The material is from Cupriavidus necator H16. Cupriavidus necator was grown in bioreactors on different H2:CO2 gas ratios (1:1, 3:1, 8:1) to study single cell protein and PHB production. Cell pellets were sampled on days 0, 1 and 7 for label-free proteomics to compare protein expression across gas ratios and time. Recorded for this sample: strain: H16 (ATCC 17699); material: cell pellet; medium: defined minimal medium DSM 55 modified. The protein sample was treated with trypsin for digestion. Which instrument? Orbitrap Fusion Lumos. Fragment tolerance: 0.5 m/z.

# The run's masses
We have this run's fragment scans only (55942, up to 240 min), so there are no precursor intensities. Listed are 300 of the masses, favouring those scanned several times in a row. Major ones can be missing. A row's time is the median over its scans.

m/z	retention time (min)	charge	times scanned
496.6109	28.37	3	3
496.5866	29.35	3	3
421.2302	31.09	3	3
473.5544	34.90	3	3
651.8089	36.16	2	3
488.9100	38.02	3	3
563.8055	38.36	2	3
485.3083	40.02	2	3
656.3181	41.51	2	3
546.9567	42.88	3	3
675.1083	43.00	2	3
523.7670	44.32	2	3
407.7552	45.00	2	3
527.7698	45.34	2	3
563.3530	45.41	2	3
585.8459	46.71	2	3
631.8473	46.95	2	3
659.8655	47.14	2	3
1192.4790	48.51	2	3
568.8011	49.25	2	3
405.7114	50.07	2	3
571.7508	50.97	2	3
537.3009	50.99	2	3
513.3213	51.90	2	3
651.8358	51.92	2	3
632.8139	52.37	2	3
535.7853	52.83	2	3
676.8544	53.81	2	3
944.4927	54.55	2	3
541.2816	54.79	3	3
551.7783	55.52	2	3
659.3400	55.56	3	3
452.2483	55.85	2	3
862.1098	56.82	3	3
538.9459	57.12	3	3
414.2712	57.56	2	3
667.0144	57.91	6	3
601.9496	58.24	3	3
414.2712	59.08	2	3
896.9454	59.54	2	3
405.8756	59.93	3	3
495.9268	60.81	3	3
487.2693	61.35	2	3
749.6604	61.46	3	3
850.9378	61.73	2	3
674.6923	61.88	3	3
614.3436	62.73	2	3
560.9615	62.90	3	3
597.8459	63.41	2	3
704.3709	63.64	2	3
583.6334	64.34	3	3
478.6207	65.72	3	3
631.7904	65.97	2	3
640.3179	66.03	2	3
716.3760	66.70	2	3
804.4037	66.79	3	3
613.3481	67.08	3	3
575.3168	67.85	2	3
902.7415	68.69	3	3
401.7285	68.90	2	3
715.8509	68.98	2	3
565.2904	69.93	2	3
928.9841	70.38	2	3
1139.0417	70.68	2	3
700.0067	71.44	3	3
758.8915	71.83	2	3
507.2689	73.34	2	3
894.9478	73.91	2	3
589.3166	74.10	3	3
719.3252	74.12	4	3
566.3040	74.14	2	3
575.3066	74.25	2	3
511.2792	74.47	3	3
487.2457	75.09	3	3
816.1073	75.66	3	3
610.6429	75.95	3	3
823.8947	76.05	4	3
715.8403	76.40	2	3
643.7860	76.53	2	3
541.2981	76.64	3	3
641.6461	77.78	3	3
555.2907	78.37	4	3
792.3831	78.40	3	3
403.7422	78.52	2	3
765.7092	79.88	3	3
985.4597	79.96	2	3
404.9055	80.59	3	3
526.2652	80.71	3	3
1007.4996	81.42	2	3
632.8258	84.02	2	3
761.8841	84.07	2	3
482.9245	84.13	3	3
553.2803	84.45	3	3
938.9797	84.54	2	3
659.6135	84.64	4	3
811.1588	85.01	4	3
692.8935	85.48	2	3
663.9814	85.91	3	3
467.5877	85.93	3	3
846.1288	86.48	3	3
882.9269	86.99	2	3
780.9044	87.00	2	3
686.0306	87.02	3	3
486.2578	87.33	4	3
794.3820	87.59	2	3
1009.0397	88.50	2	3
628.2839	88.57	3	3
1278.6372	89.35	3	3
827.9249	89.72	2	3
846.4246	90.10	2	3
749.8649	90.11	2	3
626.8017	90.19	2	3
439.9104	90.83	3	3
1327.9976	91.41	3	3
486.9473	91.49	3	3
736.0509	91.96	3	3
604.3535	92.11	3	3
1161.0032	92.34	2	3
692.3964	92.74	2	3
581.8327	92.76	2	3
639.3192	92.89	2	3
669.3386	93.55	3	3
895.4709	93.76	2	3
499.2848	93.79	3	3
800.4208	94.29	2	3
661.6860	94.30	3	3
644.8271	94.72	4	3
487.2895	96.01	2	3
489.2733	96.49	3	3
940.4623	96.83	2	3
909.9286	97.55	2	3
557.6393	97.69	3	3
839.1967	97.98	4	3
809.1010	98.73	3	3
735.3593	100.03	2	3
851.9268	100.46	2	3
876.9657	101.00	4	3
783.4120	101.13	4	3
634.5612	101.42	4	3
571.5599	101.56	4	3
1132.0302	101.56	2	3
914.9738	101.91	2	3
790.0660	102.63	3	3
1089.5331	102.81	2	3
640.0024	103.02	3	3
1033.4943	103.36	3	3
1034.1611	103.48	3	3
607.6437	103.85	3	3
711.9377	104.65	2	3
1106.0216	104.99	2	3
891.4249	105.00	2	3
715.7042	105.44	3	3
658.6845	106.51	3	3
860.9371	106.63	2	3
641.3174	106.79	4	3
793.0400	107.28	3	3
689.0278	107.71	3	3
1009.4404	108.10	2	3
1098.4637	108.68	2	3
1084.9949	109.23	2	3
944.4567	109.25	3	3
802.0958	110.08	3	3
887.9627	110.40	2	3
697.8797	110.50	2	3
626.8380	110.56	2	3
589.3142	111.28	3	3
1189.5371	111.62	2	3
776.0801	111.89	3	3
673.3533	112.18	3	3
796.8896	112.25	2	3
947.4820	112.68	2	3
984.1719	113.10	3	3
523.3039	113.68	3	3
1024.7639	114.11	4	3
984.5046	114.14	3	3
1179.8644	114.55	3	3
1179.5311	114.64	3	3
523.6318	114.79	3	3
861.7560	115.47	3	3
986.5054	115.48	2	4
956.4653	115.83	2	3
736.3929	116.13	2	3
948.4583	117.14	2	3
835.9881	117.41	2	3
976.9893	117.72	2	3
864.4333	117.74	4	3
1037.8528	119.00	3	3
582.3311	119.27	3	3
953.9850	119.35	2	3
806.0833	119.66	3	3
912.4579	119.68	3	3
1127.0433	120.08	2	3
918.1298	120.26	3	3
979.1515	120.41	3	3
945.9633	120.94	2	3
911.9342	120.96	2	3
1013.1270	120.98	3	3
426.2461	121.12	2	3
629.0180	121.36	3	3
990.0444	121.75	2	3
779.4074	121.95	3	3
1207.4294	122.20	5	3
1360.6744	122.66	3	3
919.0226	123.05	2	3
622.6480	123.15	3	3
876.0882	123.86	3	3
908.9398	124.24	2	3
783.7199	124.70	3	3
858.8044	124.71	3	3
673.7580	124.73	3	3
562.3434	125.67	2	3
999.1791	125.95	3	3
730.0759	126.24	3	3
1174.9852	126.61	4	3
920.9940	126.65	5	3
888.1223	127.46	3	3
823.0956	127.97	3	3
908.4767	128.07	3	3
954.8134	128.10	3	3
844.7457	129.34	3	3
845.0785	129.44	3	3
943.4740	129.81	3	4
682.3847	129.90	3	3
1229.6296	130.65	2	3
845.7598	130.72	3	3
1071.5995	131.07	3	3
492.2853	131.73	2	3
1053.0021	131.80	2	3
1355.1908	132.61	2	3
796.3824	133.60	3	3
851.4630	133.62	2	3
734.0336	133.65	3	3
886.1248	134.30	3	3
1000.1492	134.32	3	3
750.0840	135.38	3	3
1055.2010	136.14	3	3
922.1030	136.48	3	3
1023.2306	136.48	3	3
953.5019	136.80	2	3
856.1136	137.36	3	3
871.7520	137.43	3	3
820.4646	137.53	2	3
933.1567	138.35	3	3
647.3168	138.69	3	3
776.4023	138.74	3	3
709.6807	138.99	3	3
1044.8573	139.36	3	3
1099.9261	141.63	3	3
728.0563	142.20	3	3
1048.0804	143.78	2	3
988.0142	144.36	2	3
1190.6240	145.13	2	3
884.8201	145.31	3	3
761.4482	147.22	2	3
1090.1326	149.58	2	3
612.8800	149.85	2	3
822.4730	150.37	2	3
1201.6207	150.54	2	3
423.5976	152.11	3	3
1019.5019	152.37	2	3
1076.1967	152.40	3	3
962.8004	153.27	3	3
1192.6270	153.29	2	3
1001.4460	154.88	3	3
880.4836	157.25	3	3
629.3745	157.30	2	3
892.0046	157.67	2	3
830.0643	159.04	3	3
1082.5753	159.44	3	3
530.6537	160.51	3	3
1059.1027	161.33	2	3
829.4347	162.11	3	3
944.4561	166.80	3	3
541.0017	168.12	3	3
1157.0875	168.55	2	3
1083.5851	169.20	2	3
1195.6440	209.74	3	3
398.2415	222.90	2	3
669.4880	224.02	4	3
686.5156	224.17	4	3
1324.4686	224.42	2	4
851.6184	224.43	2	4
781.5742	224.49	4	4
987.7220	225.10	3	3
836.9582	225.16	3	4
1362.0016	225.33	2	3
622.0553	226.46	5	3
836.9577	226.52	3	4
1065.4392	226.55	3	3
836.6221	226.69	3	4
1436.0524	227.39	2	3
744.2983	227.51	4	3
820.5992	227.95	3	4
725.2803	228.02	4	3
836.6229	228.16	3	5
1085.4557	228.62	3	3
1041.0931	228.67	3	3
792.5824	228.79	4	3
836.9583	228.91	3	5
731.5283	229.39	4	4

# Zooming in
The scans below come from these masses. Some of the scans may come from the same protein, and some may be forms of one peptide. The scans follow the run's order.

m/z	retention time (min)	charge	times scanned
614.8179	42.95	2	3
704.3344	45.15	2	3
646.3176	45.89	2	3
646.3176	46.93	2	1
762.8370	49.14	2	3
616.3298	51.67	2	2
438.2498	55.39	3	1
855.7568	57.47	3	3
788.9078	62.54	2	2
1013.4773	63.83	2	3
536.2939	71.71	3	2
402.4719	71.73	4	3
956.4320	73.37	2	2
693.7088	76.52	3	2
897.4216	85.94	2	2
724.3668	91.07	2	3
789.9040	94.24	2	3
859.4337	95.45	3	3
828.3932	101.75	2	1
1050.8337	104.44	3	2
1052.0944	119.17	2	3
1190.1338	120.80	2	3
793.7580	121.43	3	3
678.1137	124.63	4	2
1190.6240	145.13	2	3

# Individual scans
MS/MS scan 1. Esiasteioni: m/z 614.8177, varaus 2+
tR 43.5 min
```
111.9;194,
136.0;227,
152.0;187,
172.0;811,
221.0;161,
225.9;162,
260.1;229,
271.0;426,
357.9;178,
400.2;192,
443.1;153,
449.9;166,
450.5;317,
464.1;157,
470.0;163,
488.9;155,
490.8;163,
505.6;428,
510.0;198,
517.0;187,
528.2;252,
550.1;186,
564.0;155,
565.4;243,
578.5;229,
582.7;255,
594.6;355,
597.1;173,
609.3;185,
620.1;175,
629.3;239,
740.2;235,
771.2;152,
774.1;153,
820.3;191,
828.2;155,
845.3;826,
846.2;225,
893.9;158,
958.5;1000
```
Possible peptides:
* GNVISETQPQR	0.99
From: Penicillin-binding protein 1A (E6A55_17555, A0AAE6DH79)
Labelled peaks: 400.2 [y3], 528.2 [y4], 629.3 [y5], 845.3 [y7], 958.5 [y8], 172.0 [b2], 271.0 [b3], 846.2 [y7 iso1]

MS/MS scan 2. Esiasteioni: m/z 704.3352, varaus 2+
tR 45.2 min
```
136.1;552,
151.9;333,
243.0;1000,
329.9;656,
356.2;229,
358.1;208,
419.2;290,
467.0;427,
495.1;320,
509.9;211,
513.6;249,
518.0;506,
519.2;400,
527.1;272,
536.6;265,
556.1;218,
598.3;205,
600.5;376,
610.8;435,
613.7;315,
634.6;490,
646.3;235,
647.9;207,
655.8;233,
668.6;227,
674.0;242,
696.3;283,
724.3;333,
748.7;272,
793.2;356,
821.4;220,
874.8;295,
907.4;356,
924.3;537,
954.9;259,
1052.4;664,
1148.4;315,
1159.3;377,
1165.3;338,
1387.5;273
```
Possible peptides:
* NQLQNEYNRTQ	0.99
From: Hypothetical membrane associated protein (H16_A2935, Q0K7L0)
Labelled peaks: 518.0 [y4], 924.3 [y7], 1052.4 [y8], 527.1 [y8^2], 1165.3 [y9], 243.0 [b2], 356.2 [b3], 598.3 [b5], 467.0 [b4-NH3], 696.3 [parent-NH3^2], 136.1 [imm Y]

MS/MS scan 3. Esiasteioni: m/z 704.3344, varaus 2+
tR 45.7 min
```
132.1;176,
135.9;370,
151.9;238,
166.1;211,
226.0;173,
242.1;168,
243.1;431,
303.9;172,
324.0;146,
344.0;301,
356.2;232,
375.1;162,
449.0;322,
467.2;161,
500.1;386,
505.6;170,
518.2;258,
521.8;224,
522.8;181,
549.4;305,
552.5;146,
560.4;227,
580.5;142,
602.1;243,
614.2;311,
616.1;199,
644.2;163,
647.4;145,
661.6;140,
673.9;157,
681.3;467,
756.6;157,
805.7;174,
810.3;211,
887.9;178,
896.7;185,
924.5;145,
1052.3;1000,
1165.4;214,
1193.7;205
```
The same precursor as scan 2. Recurring here: that scan's b2, b3, y4, y8 and y9.
Possible peptides:
* NQLQNEYNRTQ	0.99
From: Hypothetical membrane associated protein (H16_A2935, Q0K7L0)
Labelled peaks: 518.2 [y4], 681.3 [y5], 810.3 [y6], 1052.3 [y8], 1165.4 [y9], 647.4 [y10^2], 243.1 [b2], 356.2 [b3], 226.0 [b2-NH3], 467.2 [b4-NH3], 135.9 [imm Y]

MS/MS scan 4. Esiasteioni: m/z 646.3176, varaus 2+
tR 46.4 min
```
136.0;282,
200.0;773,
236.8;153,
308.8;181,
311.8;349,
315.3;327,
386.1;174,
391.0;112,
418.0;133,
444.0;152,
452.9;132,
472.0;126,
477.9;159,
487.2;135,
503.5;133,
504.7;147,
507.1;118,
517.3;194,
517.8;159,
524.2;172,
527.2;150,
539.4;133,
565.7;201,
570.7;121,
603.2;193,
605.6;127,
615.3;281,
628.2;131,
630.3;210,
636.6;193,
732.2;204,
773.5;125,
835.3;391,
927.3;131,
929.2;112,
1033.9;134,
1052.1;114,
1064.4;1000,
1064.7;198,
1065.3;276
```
Possible peptides:
* NINDGYGATAPAK	0.99
From: Phosphoglucosamine mutase (glmM, Q0K8Y7)
Labelled peaks: 315.3 [y3], 386.1 [y4], 487.2 [y5], 615.3 [y7], 835.3 [y9], 1064.4 [y11], 200.0 [a2], 136.0 [imm Y]

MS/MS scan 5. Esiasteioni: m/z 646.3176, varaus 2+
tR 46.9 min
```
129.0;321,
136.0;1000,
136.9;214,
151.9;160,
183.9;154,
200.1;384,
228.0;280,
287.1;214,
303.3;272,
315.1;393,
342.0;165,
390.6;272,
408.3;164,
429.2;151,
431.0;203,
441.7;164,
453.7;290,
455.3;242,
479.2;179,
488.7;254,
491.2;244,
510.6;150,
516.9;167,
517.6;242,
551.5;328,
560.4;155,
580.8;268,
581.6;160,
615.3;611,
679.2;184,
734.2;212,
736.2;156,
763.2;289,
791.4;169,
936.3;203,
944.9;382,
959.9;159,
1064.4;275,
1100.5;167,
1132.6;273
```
The same precursor as scan 4. Recurring here: scan 4's y3, y7 and y11.
Possible peptides:
* NINDGYGATAPAK	0.90
From: Phosphoglucosamine mutase (glmM, Q0K8Y7)
Labelled peaks: 315.1 [y3], 615.3 [y7], 1064.4 [y11], 228.0 [b2], 342.0 [b3], 734.2 [b7], 129.0 [y1-H2O], 200.1 [a2], 429.2 [a4], 136.0 [imm Y]

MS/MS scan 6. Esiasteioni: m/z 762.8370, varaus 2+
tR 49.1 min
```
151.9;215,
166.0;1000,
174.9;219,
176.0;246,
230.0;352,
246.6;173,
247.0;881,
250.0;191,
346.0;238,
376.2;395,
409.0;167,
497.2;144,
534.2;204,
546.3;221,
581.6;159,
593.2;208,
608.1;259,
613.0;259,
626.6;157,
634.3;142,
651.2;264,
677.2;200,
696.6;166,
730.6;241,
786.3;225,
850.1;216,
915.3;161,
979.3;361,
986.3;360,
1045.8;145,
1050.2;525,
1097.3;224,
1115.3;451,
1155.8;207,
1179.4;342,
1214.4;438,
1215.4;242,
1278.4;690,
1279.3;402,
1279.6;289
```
Possible peptides:
* VM[+15.9949]VEAEQAEM[+15.9949]AER	0.99
From: Phosphoglucosamine mutase (glmM, Q0K8Y7)
Labelled peaks: 174.9 [y1], 651.2 [y5], 850.1 [y7], 979.3 [y8], 1050.2 [y9], 1179.4 [y10], 1278.4 [y11], 247.0 [b2], 346.0 [b3], 546.3 [b5], 634.3 [y5-NH3], 786.3 [b7-NH3], 986.3 [b9-NH3], 1279.3 [y11 iso1]

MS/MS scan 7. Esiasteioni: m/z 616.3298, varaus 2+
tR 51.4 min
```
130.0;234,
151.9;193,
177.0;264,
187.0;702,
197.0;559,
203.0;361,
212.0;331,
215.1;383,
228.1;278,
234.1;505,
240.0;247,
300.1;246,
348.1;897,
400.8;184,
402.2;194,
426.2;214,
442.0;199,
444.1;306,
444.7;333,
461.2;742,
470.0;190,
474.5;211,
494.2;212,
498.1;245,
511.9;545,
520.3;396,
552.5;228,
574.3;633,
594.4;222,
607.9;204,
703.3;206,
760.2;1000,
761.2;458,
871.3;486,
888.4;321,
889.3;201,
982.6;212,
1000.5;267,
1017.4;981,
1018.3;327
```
Possible peptides:
* LTEQGEIINSK	0.99
From: Phosphoenolpyruvate carboxylase (ppc, Q0K7M4)
Labelled peaks: 234.1 [y2], 348.1 [y3], 461.2 [y4], 574.3 [y5], 703.3 [y6], 760.2 [y7], 888.4 [y8], 444.7 [y8^2], 1017.4 [y9], 215.1 [b2], 130.0 [y1-NH3], 1000.5 [y9-NH3], 197.0 [b2-H2O], 187.0 [a2], 444.1 [a4 or y4-NH3], 761.2 [y7 iso1], 889.3 [y8 iso1], 1018.3 [y9 iso1]

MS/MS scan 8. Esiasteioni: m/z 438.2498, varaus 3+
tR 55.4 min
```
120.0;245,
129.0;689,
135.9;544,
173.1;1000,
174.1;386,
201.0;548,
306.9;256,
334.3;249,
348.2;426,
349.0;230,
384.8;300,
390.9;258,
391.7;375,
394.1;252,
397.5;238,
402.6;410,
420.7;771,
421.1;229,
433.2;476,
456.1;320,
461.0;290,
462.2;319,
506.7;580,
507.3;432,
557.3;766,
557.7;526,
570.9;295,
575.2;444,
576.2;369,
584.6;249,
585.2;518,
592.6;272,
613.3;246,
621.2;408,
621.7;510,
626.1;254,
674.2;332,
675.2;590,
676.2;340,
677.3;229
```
Possible peptides:
* AGATTERPLAGLR	0.99
From: Glutamyl-tRNA(Gln) amidotransferase subunit A (gatA, Q0KFF8)
Labelled peaks: 391.7 [y7^2], 506.7 [y9^2], 557.3 [y10^2], 621.7 [y12^2], 129.0 [b2]

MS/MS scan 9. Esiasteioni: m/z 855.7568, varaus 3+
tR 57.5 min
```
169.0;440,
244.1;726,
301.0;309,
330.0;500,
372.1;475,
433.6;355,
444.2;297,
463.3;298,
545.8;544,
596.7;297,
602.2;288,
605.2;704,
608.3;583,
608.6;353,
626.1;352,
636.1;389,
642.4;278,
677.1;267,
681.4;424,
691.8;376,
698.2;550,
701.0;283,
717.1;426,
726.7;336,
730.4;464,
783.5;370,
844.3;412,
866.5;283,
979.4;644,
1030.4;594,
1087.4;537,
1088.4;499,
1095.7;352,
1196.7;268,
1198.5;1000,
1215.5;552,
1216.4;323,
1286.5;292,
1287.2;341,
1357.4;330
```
Possible peptides:
* TAPAAKDQSPALGAAQGDANGASAAEPK	0.90
From: Phosphoenolpyruvate carboxylase (ppc, Q0K7M4)
Labelled peaks: 244.1 [y2], 444.2 [y4], 602.2 [y6], 730.4 [y8], 844.3 [y9], 1030.4 [y11], 1087.4 [y12], 1215.5 [y13], 608.3 [y13^2], 1286.5 [y14], 1196.7 [y26^2], 605.2 [b13^2], 1216.4 [y13 iso1]

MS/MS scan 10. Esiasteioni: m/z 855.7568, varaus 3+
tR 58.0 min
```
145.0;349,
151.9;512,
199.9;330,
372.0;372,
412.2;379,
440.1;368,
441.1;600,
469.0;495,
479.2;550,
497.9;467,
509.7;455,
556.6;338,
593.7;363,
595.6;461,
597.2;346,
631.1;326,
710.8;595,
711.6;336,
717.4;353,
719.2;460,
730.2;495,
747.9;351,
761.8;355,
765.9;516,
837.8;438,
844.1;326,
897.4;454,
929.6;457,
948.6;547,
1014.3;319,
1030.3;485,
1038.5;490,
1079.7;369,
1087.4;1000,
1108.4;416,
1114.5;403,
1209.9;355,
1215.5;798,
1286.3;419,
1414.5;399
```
The same precursor as scan 9. Shared peaks include that scan's y8, y9, y11, y12, y13 and y14.
Possible peptides:
* TAPAAKDQSPALGAAQGDANGASAAEPK	0.90
From: Phosphoenolpyruvate carboxylase (ppc, Q0K7M4)
Labelled peaks: 730.2 [y8], 844.1 [y9], 1030.3 [y11], 1087.4 [y12], 1215.5 [y13], 1286.3 [y14], 1414.5 [y16], 412.2 [b5], 1038.5 [b11], 1209.9 [b27^2], 145.0 [a2]

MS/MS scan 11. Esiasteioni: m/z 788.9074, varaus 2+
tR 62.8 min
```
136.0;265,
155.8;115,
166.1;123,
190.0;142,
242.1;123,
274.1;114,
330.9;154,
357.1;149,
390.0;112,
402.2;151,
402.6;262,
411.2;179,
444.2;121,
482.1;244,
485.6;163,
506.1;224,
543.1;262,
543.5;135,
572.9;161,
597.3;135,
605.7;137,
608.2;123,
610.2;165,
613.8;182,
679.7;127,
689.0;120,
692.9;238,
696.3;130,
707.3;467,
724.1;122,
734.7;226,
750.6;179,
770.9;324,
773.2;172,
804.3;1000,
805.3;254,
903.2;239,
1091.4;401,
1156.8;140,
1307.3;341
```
Possible peptides:
* GLVDTGTEPPGAAHVR	0.99
From: Hydrogenase maturation factor HypB (hypB, P31902)
Labelled peaks: 274.1 [y2], 411.2 [y3], 482.1 [y4], 610.2 [y6], 707.3 [y7], 804.3 [y8], 402.6 [y8^2], 1091.4 [y11], 1307.3 [y13], 543.1 [b6], 773.2 [b8], 242.1 [a3], 357.1 [a4], 805.3 [y8 iso1]

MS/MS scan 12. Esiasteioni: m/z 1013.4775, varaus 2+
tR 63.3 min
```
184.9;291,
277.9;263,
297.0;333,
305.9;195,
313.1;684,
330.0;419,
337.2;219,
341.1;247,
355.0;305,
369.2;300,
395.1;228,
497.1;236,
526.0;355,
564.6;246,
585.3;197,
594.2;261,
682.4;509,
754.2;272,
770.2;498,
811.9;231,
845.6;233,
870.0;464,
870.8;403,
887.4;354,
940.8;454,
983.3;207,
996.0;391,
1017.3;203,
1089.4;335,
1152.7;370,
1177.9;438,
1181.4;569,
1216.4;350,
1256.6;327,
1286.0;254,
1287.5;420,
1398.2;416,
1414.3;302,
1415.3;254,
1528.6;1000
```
Possible peptides:
* DQSPALGAAQGDANGASAAEPK	0.60
From: Phosphoenolpyruvate carboxylase (ppc, Q0K7M4), if the peptide is right
Labelled peaks: 585.3 [y6-NH3], 313.1 [b3-H2O], 594.2 [b6-H2O]

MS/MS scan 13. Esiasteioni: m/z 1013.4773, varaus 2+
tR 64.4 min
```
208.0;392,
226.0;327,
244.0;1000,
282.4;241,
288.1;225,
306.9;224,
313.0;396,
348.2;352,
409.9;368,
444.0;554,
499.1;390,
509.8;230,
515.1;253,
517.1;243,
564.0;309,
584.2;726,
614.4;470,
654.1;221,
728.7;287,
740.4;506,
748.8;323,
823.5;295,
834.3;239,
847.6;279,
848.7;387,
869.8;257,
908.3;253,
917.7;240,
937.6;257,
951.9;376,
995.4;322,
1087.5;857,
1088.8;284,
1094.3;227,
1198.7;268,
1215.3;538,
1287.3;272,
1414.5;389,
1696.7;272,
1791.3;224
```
Compared with scan 9, the neutral mass is about 539.31 Da lighter. Recurring here: scan 9's y4, y12 and y13.
Possible peptides:
* DQSPALGAAQGDANGASAAEPK	0.90
From: Phosphoenolpyruvate carboxylase (ppc, Q0K7M4)
Labelled peaks: 444.0 [y4], 515.1 [y5], 1087.5 [y12], 1215.3 [y13], 1414.5 [y16], 848.7 [y19^2], 499.1 [b5], 740.4 [b8], 313.0 [b3-H2O], 1094.3 [b12-NH3], 226.0 [y2-H2O or b2-H2O], 244.0 [y2 or b2], 584.2 [a6 or y6-H2O]

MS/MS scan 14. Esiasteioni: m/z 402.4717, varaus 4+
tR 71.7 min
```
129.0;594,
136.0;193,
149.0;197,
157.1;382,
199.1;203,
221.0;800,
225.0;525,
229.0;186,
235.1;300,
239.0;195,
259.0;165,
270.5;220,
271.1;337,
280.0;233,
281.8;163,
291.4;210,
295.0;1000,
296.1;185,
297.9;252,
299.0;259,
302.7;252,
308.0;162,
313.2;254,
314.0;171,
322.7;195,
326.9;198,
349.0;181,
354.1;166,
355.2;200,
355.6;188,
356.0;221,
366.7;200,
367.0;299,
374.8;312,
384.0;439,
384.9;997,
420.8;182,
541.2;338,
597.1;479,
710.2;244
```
Possible peptides:
* AIKLEQDVLGHNNR	0.90
From: Hydrogenase maturation factor HypB (hypB, P31902)
Labelled peaks: 597.1 [y5], 299.0 [y5^2], 710.2 [y6], 355.6 [y6^2], 313.2 [b3], 384.9 [y3-H2O], 270.5 [y7^3 or y4^2]

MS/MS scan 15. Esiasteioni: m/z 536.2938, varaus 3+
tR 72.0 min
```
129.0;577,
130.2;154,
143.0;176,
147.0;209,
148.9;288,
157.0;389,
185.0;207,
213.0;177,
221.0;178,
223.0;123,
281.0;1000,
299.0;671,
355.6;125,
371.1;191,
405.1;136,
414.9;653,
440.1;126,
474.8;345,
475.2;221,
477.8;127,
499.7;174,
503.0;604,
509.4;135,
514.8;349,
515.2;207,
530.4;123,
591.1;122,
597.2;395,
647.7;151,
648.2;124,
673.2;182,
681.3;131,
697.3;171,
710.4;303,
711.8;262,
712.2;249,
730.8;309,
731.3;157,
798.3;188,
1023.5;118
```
The same neutral mass as scan 14, in a different charge state and at about the same time. Shared peaks include that scan's y5, y5^2, y6 and y6^2.
Possible peptides:
* AIKLEQDVLGHNNR	0.90
From: Hydrogenase maturation factor HypB (hypB, P31902)
Labelled peaks: 597.2 [y5], 299.0 [y5^2], 710.4 [y6], 355.6 [y6^2], 405.1 [y7^2], 591.1 [y10^2], 647.7 [y11^2], 711.8 [y12^2], 475.2 [y12^3], 185.0 [b2], 798.3 [b7], 530.4 [parent-H2O^3]

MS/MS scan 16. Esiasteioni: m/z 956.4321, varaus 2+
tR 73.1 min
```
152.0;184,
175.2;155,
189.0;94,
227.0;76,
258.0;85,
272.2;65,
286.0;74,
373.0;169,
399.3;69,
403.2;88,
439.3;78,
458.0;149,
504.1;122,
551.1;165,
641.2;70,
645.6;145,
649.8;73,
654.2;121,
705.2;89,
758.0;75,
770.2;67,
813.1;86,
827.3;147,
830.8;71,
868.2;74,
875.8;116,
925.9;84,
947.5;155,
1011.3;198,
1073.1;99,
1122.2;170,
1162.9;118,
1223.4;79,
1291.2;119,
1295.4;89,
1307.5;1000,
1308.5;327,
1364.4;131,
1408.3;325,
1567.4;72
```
Possible peptides:
* DSTSITPAQGGVDEDYTR	0.90
From: Glutamyl-tRNA(Gln) amidotransferase subunit A (gatA, Q0KFF8)
Labelled peaks: 175.2 [y1], 1011.3 [y9], 1307.5 [y12], 654.2 [y12^2], 1408.3 [y13], 705.2 [y13^2], 504.1 [b5], 258.0 [y2-H2O], 286.0 [b3-H2O], 373.0 [b4-H2O], 947.5 [parent-H2O^2], 1308.5 [y12 iso1]

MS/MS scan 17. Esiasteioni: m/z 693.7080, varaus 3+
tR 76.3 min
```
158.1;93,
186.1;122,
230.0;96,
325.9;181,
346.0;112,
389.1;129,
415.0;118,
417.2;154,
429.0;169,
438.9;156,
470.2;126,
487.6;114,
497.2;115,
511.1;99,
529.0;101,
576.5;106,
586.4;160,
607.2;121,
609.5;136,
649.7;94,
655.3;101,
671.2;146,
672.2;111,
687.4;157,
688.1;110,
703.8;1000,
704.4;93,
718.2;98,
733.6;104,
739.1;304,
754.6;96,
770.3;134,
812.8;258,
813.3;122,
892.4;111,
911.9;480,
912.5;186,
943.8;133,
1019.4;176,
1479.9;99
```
Possible peptides:
* NAAPTFAPAATPAAAAARPSVR	0.90
From: Type IV pilus biogenesis and competence protein PilQ (pilQ2, Q0K667)
Labelled peaks: 230.0 [y4^2], 703.8 [y15^2], 739.1 [y16^2], 812.8 [y17^2], 911.9 [y19^2], 186.1 [b2], 770.3 [b8], 733.6 [b17^2], 158.1 [a2 or y1-NH3], 655.3 [b7-H2O or y14^2], 688.1 [parent-H2O^3]

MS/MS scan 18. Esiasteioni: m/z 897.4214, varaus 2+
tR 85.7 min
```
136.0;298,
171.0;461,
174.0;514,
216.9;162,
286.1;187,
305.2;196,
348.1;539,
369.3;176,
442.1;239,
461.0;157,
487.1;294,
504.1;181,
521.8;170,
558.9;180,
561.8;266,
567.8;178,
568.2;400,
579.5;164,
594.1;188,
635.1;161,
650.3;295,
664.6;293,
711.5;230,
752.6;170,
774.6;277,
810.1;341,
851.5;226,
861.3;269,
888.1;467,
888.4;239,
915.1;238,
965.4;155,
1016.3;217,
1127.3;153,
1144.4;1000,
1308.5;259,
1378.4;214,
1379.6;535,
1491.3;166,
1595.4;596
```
Possible peptides:
* TDAQAYQGAPDDPFVAK	0.90
From: Hypothetical membrane associated protein (H16_A2935, Q0K7L0)
Labelled peaks: 1016.3 [y10], 1144.4 [y11], 1378.4 [y13], 216.9 [b2], 487.1 [b5], 650.3 [b6], 1127.3 [y11-NH3], 136.0 [imm Y]

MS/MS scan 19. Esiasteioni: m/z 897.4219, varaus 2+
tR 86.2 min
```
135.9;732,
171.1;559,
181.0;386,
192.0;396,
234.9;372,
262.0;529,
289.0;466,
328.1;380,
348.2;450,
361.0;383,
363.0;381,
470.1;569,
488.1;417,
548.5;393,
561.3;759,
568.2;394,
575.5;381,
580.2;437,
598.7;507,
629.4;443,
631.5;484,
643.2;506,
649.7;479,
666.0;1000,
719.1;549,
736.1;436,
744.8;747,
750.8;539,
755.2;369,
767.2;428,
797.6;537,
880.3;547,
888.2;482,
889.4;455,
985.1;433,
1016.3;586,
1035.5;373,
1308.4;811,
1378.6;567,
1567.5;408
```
Possible peptides:
* TDAQAYQGAPDDPFVAK	0.90
From: Hypothetical membrane associated protein (H16_A2935, Q0K7L0)
Labelled peaks: 561.3 [y5], 1016.3 [y10], 1378.6 [y13], 470.1 [b5-NH3], 135.9 [imm Y]

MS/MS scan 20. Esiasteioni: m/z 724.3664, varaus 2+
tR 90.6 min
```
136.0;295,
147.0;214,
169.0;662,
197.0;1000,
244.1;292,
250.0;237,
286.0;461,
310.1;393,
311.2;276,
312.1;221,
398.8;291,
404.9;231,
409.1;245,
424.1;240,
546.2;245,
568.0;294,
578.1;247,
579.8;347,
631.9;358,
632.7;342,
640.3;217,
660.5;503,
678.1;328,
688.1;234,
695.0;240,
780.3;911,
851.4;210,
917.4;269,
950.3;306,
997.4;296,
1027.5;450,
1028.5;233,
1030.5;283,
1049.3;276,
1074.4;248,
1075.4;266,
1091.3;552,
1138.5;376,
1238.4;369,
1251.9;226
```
Possible peptides:
* VGEAPITPDFVM[+15.9949]R	0.90
From: Phosphoglucosamine mutase (glmM, Q0K8Y7)
Labelled peaks: 568.0 [y4], 780.3 [y6], 1091.3 [y9], 546.2 [y9^2], 286.0 [b3], 1027.5 [b10], 1074.4 [y9-NH3], 640.3 [a7], 1028.5 [b10 iso1]

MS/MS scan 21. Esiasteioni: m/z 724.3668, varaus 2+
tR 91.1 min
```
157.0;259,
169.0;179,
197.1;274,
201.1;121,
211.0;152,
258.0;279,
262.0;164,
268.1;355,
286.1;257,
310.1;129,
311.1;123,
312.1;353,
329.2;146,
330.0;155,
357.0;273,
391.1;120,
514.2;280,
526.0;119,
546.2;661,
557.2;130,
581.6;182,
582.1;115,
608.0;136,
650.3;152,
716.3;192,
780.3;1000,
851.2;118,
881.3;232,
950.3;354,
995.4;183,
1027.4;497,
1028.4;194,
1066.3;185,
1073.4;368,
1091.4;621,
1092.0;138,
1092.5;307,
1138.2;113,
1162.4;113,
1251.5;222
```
The same precursor as scan 20. Shared peaks include that scan's b3, b10, y6, y9 and y9^2.
Possible peptides:
* VGEAPITPDFVM[+15.9949]R	0.99
From: Phosphoglucosamine mutase (glmM, Q0K8Y7)
Labelled peaks: 780.3 [y6], 881.3 [y7], 1091.4 [y9], 546.2 [y9^2], 1162.4 [y10], 582.1 [y10^2], 157.0 [b2], 286.1 [b3], 357.0 [b4], 1027.4 [b10], 268.1 [b3-H2O], 650.3 [b7-H2O], 258.0 [a3], 716.3 [parent-NH3^2], 1028.4 [b10 iso1]

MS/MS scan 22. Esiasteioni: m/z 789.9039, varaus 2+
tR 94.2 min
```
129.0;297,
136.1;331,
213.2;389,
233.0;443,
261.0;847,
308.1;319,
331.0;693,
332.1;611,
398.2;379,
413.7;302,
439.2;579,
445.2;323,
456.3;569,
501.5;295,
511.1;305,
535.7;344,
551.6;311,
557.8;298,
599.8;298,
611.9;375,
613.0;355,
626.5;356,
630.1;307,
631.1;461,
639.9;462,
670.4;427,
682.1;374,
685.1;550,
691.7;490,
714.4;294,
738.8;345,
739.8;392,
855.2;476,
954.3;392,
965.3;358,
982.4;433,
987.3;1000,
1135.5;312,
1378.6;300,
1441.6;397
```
Possible peptides:
* FLALM[+15.9949]PYTDLHKN	0.99
From: Small ribosomal subunit protein bS18 (rpsR, Q0K9E7)
Labelled peaks: 398.2 [y3], 511.1 [y4], 987.3 [y8], 445.2 [b4], 233.0 [a2], 261.0 [y2 or b2], 136.1 [imm Y]

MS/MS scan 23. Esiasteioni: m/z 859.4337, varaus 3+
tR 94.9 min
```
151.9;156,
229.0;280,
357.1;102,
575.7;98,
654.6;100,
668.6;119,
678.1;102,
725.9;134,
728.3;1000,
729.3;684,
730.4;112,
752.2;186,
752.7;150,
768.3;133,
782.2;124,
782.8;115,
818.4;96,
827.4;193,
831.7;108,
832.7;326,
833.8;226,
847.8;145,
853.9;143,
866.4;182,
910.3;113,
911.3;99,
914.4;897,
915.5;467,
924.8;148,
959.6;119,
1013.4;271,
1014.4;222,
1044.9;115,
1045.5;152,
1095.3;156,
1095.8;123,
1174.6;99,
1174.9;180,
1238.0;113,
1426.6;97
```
Possible peptides:
* IDASTGDLHYGAGPAHVSVPGLSQAR	0.90
From: Hydrogenase maturation factor HypB (hypB, P31902)
Labelled peaks: 728.3 [y7], 827.4 [y8], 914.4 [y9], 1013.4 [y10], 575.7 [y11^2], 752.2 [y16^2], 1044.9 [y21^2], 1095.3 [y22^2], 1174.9 [y24^2], 229.0 [b2], 910.3 [b9], 1426.6 [b15], 782.2 [b16^2], 831.7 [b17^2], 924.8 [b19^2], 668.6 [b21^3], 357.1 [y3-NH3], 866.4 [b18-H2O^2], 678.1 [b14^2 or y20^3], 915.5 [y9 iso1], 1014.4 [y10 iso1]

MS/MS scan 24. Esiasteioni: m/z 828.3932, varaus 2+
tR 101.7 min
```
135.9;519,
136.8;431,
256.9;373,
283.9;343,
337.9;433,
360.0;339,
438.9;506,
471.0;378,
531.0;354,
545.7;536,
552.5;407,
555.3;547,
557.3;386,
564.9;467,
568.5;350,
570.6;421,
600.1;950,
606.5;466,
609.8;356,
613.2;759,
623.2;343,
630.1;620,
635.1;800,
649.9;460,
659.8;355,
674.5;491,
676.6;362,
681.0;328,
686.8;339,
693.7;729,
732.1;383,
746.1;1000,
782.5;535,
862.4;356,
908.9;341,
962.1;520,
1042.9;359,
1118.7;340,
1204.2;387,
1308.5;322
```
Possible peptides: unassigned

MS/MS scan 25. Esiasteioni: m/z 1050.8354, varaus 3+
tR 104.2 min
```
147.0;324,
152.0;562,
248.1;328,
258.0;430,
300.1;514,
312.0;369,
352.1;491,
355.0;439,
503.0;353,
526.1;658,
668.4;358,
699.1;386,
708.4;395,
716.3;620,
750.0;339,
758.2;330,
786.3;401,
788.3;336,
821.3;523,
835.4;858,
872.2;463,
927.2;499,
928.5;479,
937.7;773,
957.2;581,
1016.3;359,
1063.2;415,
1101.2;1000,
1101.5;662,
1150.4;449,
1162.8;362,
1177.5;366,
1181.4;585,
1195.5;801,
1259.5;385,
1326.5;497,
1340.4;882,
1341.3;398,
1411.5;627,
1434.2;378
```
Possible peptides: unidentified

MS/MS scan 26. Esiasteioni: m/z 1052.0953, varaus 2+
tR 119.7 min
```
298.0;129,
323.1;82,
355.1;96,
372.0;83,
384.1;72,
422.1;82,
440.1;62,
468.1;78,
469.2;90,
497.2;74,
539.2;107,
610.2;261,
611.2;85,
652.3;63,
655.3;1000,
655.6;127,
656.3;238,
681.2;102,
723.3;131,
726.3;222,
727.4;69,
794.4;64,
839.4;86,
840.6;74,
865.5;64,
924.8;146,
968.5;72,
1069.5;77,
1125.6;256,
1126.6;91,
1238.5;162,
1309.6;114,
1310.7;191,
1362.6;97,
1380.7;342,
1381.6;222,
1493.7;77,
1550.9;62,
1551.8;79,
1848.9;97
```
Possible peptides:
* IAAPEAGIAALGTQLAPGPAVSK	0.90
From: Hydrogenase maturation factor HypB (hypB, P31902)
Labelled peaks: 655.3 [y7], 726.3 [y8], 839.4 [y9], 1125.6 [y12], 1238.5 [y13], 1309.6 [y14], 655.6 [y14^2], 1380.7 [y15], 1493.7 [y16], 1550.9 [y17], 924.8 [y20^2], 610.2 [b7], 723.3 [b8], 794.4 [b9], 865.5 [b10], 1362.6 [y15-H2O], 611.2 [b7 iso1], 727.4 [y8 iso1], 1126.6 [y12 iso1], 1381.6 [y15 iso1]

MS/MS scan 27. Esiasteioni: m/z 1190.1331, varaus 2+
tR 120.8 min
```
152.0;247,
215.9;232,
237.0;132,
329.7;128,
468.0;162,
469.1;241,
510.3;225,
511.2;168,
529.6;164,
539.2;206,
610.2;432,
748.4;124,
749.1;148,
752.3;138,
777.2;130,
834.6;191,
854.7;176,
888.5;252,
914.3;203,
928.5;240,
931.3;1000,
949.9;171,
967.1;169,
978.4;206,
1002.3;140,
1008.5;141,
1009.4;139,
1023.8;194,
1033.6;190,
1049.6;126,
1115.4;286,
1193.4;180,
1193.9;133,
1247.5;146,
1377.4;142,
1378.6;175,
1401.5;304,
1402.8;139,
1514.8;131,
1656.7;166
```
Relative to scan 26, the neutral mass is about 276.08 Da heavier. The peaks in common include scan 26's b7. Shifted by that mass: scan 26's y7 to 931.3 (y9 here), y8 to 1002.3 (y10 here), y9 to 1115.4 (y11 here), y12 to 1401.5 (y14 here), y13 to 1514.8 (y15 here).
Possible peptides:
* IAAPEAGIAALGTQLAPGPAVSKEM[+15.9949]	0.99
From: Hydrogenase maturation factor HypB (hypB, P31902)
Labelled peaks: 510.3 [y4], 777.2 [y7], 931.3 [y9], 1002.3 [y10], 1115.4 [y11], 1401.5 [y14], 1514.8 [y15], 1656.7 [y17], 949.9 [y20^2], 610.2 [b7], 978.4 [b11], 1247.5 [b14-NH3], 914.3 [y9-NH3 or y19^2]

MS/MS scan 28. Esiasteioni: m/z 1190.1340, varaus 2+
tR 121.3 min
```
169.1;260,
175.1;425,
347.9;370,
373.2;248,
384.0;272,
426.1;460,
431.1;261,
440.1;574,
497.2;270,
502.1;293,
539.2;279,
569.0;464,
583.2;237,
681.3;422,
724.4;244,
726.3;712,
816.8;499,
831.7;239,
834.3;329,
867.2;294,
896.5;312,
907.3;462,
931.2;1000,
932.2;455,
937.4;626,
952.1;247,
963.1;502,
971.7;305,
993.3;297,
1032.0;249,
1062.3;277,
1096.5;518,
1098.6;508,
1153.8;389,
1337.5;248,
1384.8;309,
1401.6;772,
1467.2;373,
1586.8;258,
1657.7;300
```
Possible peptides:
* IAAPEAGIAALGTQLAPGPAVSKEM[+15.9949]	0.60
From: Hydrogenase maturation factor HypB (hypB, P31902), if the peptide is right
Labelled peaks: 834.3 [y8], 931.2 [y9], 1401.6 [y14], 1062.3 [y22^2], 932.2 [y9 iso1]

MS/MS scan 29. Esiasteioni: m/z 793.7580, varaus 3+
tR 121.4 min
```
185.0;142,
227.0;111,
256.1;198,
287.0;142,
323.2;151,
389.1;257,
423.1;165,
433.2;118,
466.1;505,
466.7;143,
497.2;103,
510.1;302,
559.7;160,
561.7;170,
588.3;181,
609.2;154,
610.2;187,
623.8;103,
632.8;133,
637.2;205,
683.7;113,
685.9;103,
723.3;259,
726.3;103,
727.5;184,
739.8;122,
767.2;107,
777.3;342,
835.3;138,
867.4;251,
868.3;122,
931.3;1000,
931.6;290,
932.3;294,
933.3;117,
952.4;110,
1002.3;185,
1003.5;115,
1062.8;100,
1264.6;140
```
Same neutral mass as scan 27, at another charge. Shared peaks include that scan's b7, y4, y7, y9 and y10.
Possible peptides:
* IAAPEAGIAALGTQLAPGPAVSKEM[+15.9949]	0.90
From: Hydrogenase maturation factor HypB (hypB, P31902)
Labelled peaks: 423.1 [y3], 510.1 [y4], 609.2 [y5], 777.3 [y7], 389.1 [y7^2], 931.3 [y9], 466.1 [y9^2], 1002.3 [y10], 1062.8 [y22^2], 185.0 [b2], 256.1 [b3], 610.2 [b7], 723.3 [b8], 433.2 [b10^2], 1264.6 [b14], 632.8 [b14^2], 623.8 [b14-H2O^2], 1003.5 [y10 iso1]

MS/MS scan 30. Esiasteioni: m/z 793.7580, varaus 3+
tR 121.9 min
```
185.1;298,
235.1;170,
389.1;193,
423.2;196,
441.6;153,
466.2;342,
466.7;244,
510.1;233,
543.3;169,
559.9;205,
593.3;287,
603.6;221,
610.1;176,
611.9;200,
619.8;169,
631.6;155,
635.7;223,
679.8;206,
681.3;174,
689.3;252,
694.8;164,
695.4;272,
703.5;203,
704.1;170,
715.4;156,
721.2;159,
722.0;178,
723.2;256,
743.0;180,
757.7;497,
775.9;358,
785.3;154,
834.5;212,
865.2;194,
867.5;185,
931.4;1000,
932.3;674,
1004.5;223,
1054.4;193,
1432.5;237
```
Same precursor as scan 29. Recurring here: that scan's b2, b7, b8, y3, y4, y7^2, y9 and y9^2.
Possible peptides:
* IAAPEAGIAALGTQLAPGPAVSKEM[+15.9949]	0.90
From: Hydrogenase maturation factor HypB (hypB, P31902)
Labelled peaks: 423.2 [y3], 510.1 [y4], 389.1 [y7^2], 834.5 [y8], 931.4 [y9], 466.2 [y9^2], 757.7 [y15^2], 185.1 [b2], 610.1 [b7], 723.2 [b8], 865.2 [b10], 689.3 [b15^2], 559.9 [b13-H2O^2], 695.4 [a8], 932.3 [y9 iso1]

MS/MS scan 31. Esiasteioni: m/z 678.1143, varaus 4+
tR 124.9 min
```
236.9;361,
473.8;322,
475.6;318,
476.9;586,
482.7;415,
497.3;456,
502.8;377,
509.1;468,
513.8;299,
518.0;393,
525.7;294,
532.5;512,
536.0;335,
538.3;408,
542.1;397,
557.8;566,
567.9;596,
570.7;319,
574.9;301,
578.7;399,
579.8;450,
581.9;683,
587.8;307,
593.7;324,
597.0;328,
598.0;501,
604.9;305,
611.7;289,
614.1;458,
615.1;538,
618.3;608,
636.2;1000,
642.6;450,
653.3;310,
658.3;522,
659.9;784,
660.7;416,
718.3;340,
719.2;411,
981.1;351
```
Possible peptides: no peptide assigned

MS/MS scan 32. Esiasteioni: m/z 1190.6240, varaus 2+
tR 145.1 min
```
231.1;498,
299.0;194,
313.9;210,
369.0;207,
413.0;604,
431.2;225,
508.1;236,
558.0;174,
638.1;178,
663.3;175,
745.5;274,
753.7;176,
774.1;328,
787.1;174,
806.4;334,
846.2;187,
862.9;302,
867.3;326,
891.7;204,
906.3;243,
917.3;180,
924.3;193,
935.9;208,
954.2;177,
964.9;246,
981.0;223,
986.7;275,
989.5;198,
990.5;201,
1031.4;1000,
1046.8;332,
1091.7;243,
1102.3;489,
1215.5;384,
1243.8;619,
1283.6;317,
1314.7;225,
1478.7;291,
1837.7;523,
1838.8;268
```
Possible peptides:
* TELSIPVYYVIAPAEASSNLSR	0.90
From: Glutamyl-tRNA(Gln) amidotransferase subunit A (gatA, Q0KFF8)
Labelled peaks: 663.3 [y6], 862.9 [y8], 1031.4 [y10], 1102.3 [y11], 1215.5 [y12], 1314.7 [y13], 231.1 [b2], 431.2 [b4], 846.2 [y8-NH3], 917.3 [y9-NH3], 413.0 [b4-H2O]

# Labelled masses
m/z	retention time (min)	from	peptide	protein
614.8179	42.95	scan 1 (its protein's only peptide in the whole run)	GNVISETQPQR	Penicillin-binding protein 1A (A0AAE6DH79) (rests on one peptide)
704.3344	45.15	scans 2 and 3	NQLQNEYNRTQ	Hypothetical membrane associated protein (Q0K7L0)
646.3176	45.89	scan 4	NINDGYGATAPAK	glmM
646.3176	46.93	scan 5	NINDGYGATAPAK	glmM
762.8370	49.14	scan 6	VM[+15.9949]VEAEQAEM[+15.9949]AER	glmM
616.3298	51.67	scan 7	LTEQGEIINSK	ppc
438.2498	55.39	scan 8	AGATTERPLAGLR	gatA
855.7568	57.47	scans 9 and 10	TAPAAKDQSPALGAAQGDANGASAAEPK	ppc
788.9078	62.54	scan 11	GLVDTGTEPPGAAHVR	hypB
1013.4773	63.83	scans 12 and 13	DQSPALGAAQGDANGASAAEPK	ppc
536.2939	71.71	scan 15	AIKLEQDVLGHNNR	hypB
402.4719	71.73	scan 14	AIKLEQDVLGHNNR	hypB
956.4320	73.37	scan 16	DSTSITPAQGGVDEDYTR	gatA
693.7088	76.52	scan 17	NAAPTFAPAATPAAAAARPSVR	pilQ2
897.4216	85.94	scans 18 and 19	TDAQAYQGAPDDPFVAK	Hypothetical membrane associated protein (Q0K7L0)
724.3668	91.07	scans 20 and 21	VGEAPITPDFVM[+15.9949]R	glmM
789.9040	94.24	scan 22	FLALM[+15.9949]PYTDLHKN	rpsR
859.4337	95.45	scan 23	IDASTGDLHYGAGPAHVSVPGLSQAR	hypB
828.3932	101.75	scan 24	unassigned	-
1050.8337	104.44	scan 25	unassigned	-
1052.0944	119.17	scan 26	IAAPEAGIAALGTQLAPGPAVSK	hypB
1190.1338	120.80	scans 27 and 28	IAAPEAGIAALGTQLAPGPAVSKEM[+15.9949]	hypB
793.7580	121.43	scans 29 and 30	IAAPEAGIAALGTQLAPGPAVSKEM[+15.9949]	hypB
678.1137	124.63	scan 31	unassigned	-
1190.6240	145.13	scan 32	TELSIPVYYVIAPAEASSNLSR	gatA

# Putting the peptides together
- Scans 2, 3, 18 and 19: 2 peptides of Hypothetical membrane associated protein (H16_A2935, Q0K7L0). These scans cover residues 34-50 and 68-78 of its 78 residues.
- Scans 4, 5, 6, 20 and 21: 3 peptides of Phosphoglucosamine mutase (glmM, Q0K8Y7). These scans cover residues 15-27, 216-228 and 424-436 of its 447 residues.
- Scans 7, 9, 10 and 13: 3 peptides of Phosphoenolpyruvate carboxylase (ppc, Q0K7M4). These scans cover residues 13-40 and 726-736 of its 1012 residues. Scan 12 may belong here too.
- Scans 8, 16 and 32: 3 peptides of Glutamyl-tRNA(Gln) amidotransferase subunit A (gatA, Q0KFF8). These scans cover residues 238-255, 262-274 and 316-337 of its 501 residues.
- Scans 11, 14, 15, 23, 26, 27, 29 and 30: 5 peptides of Hydrogenase maturation factor HypB (hypB, P31902). These scans cover residues 28-83 and 337-361 of its 361 residues. Scan 28 may belong here too.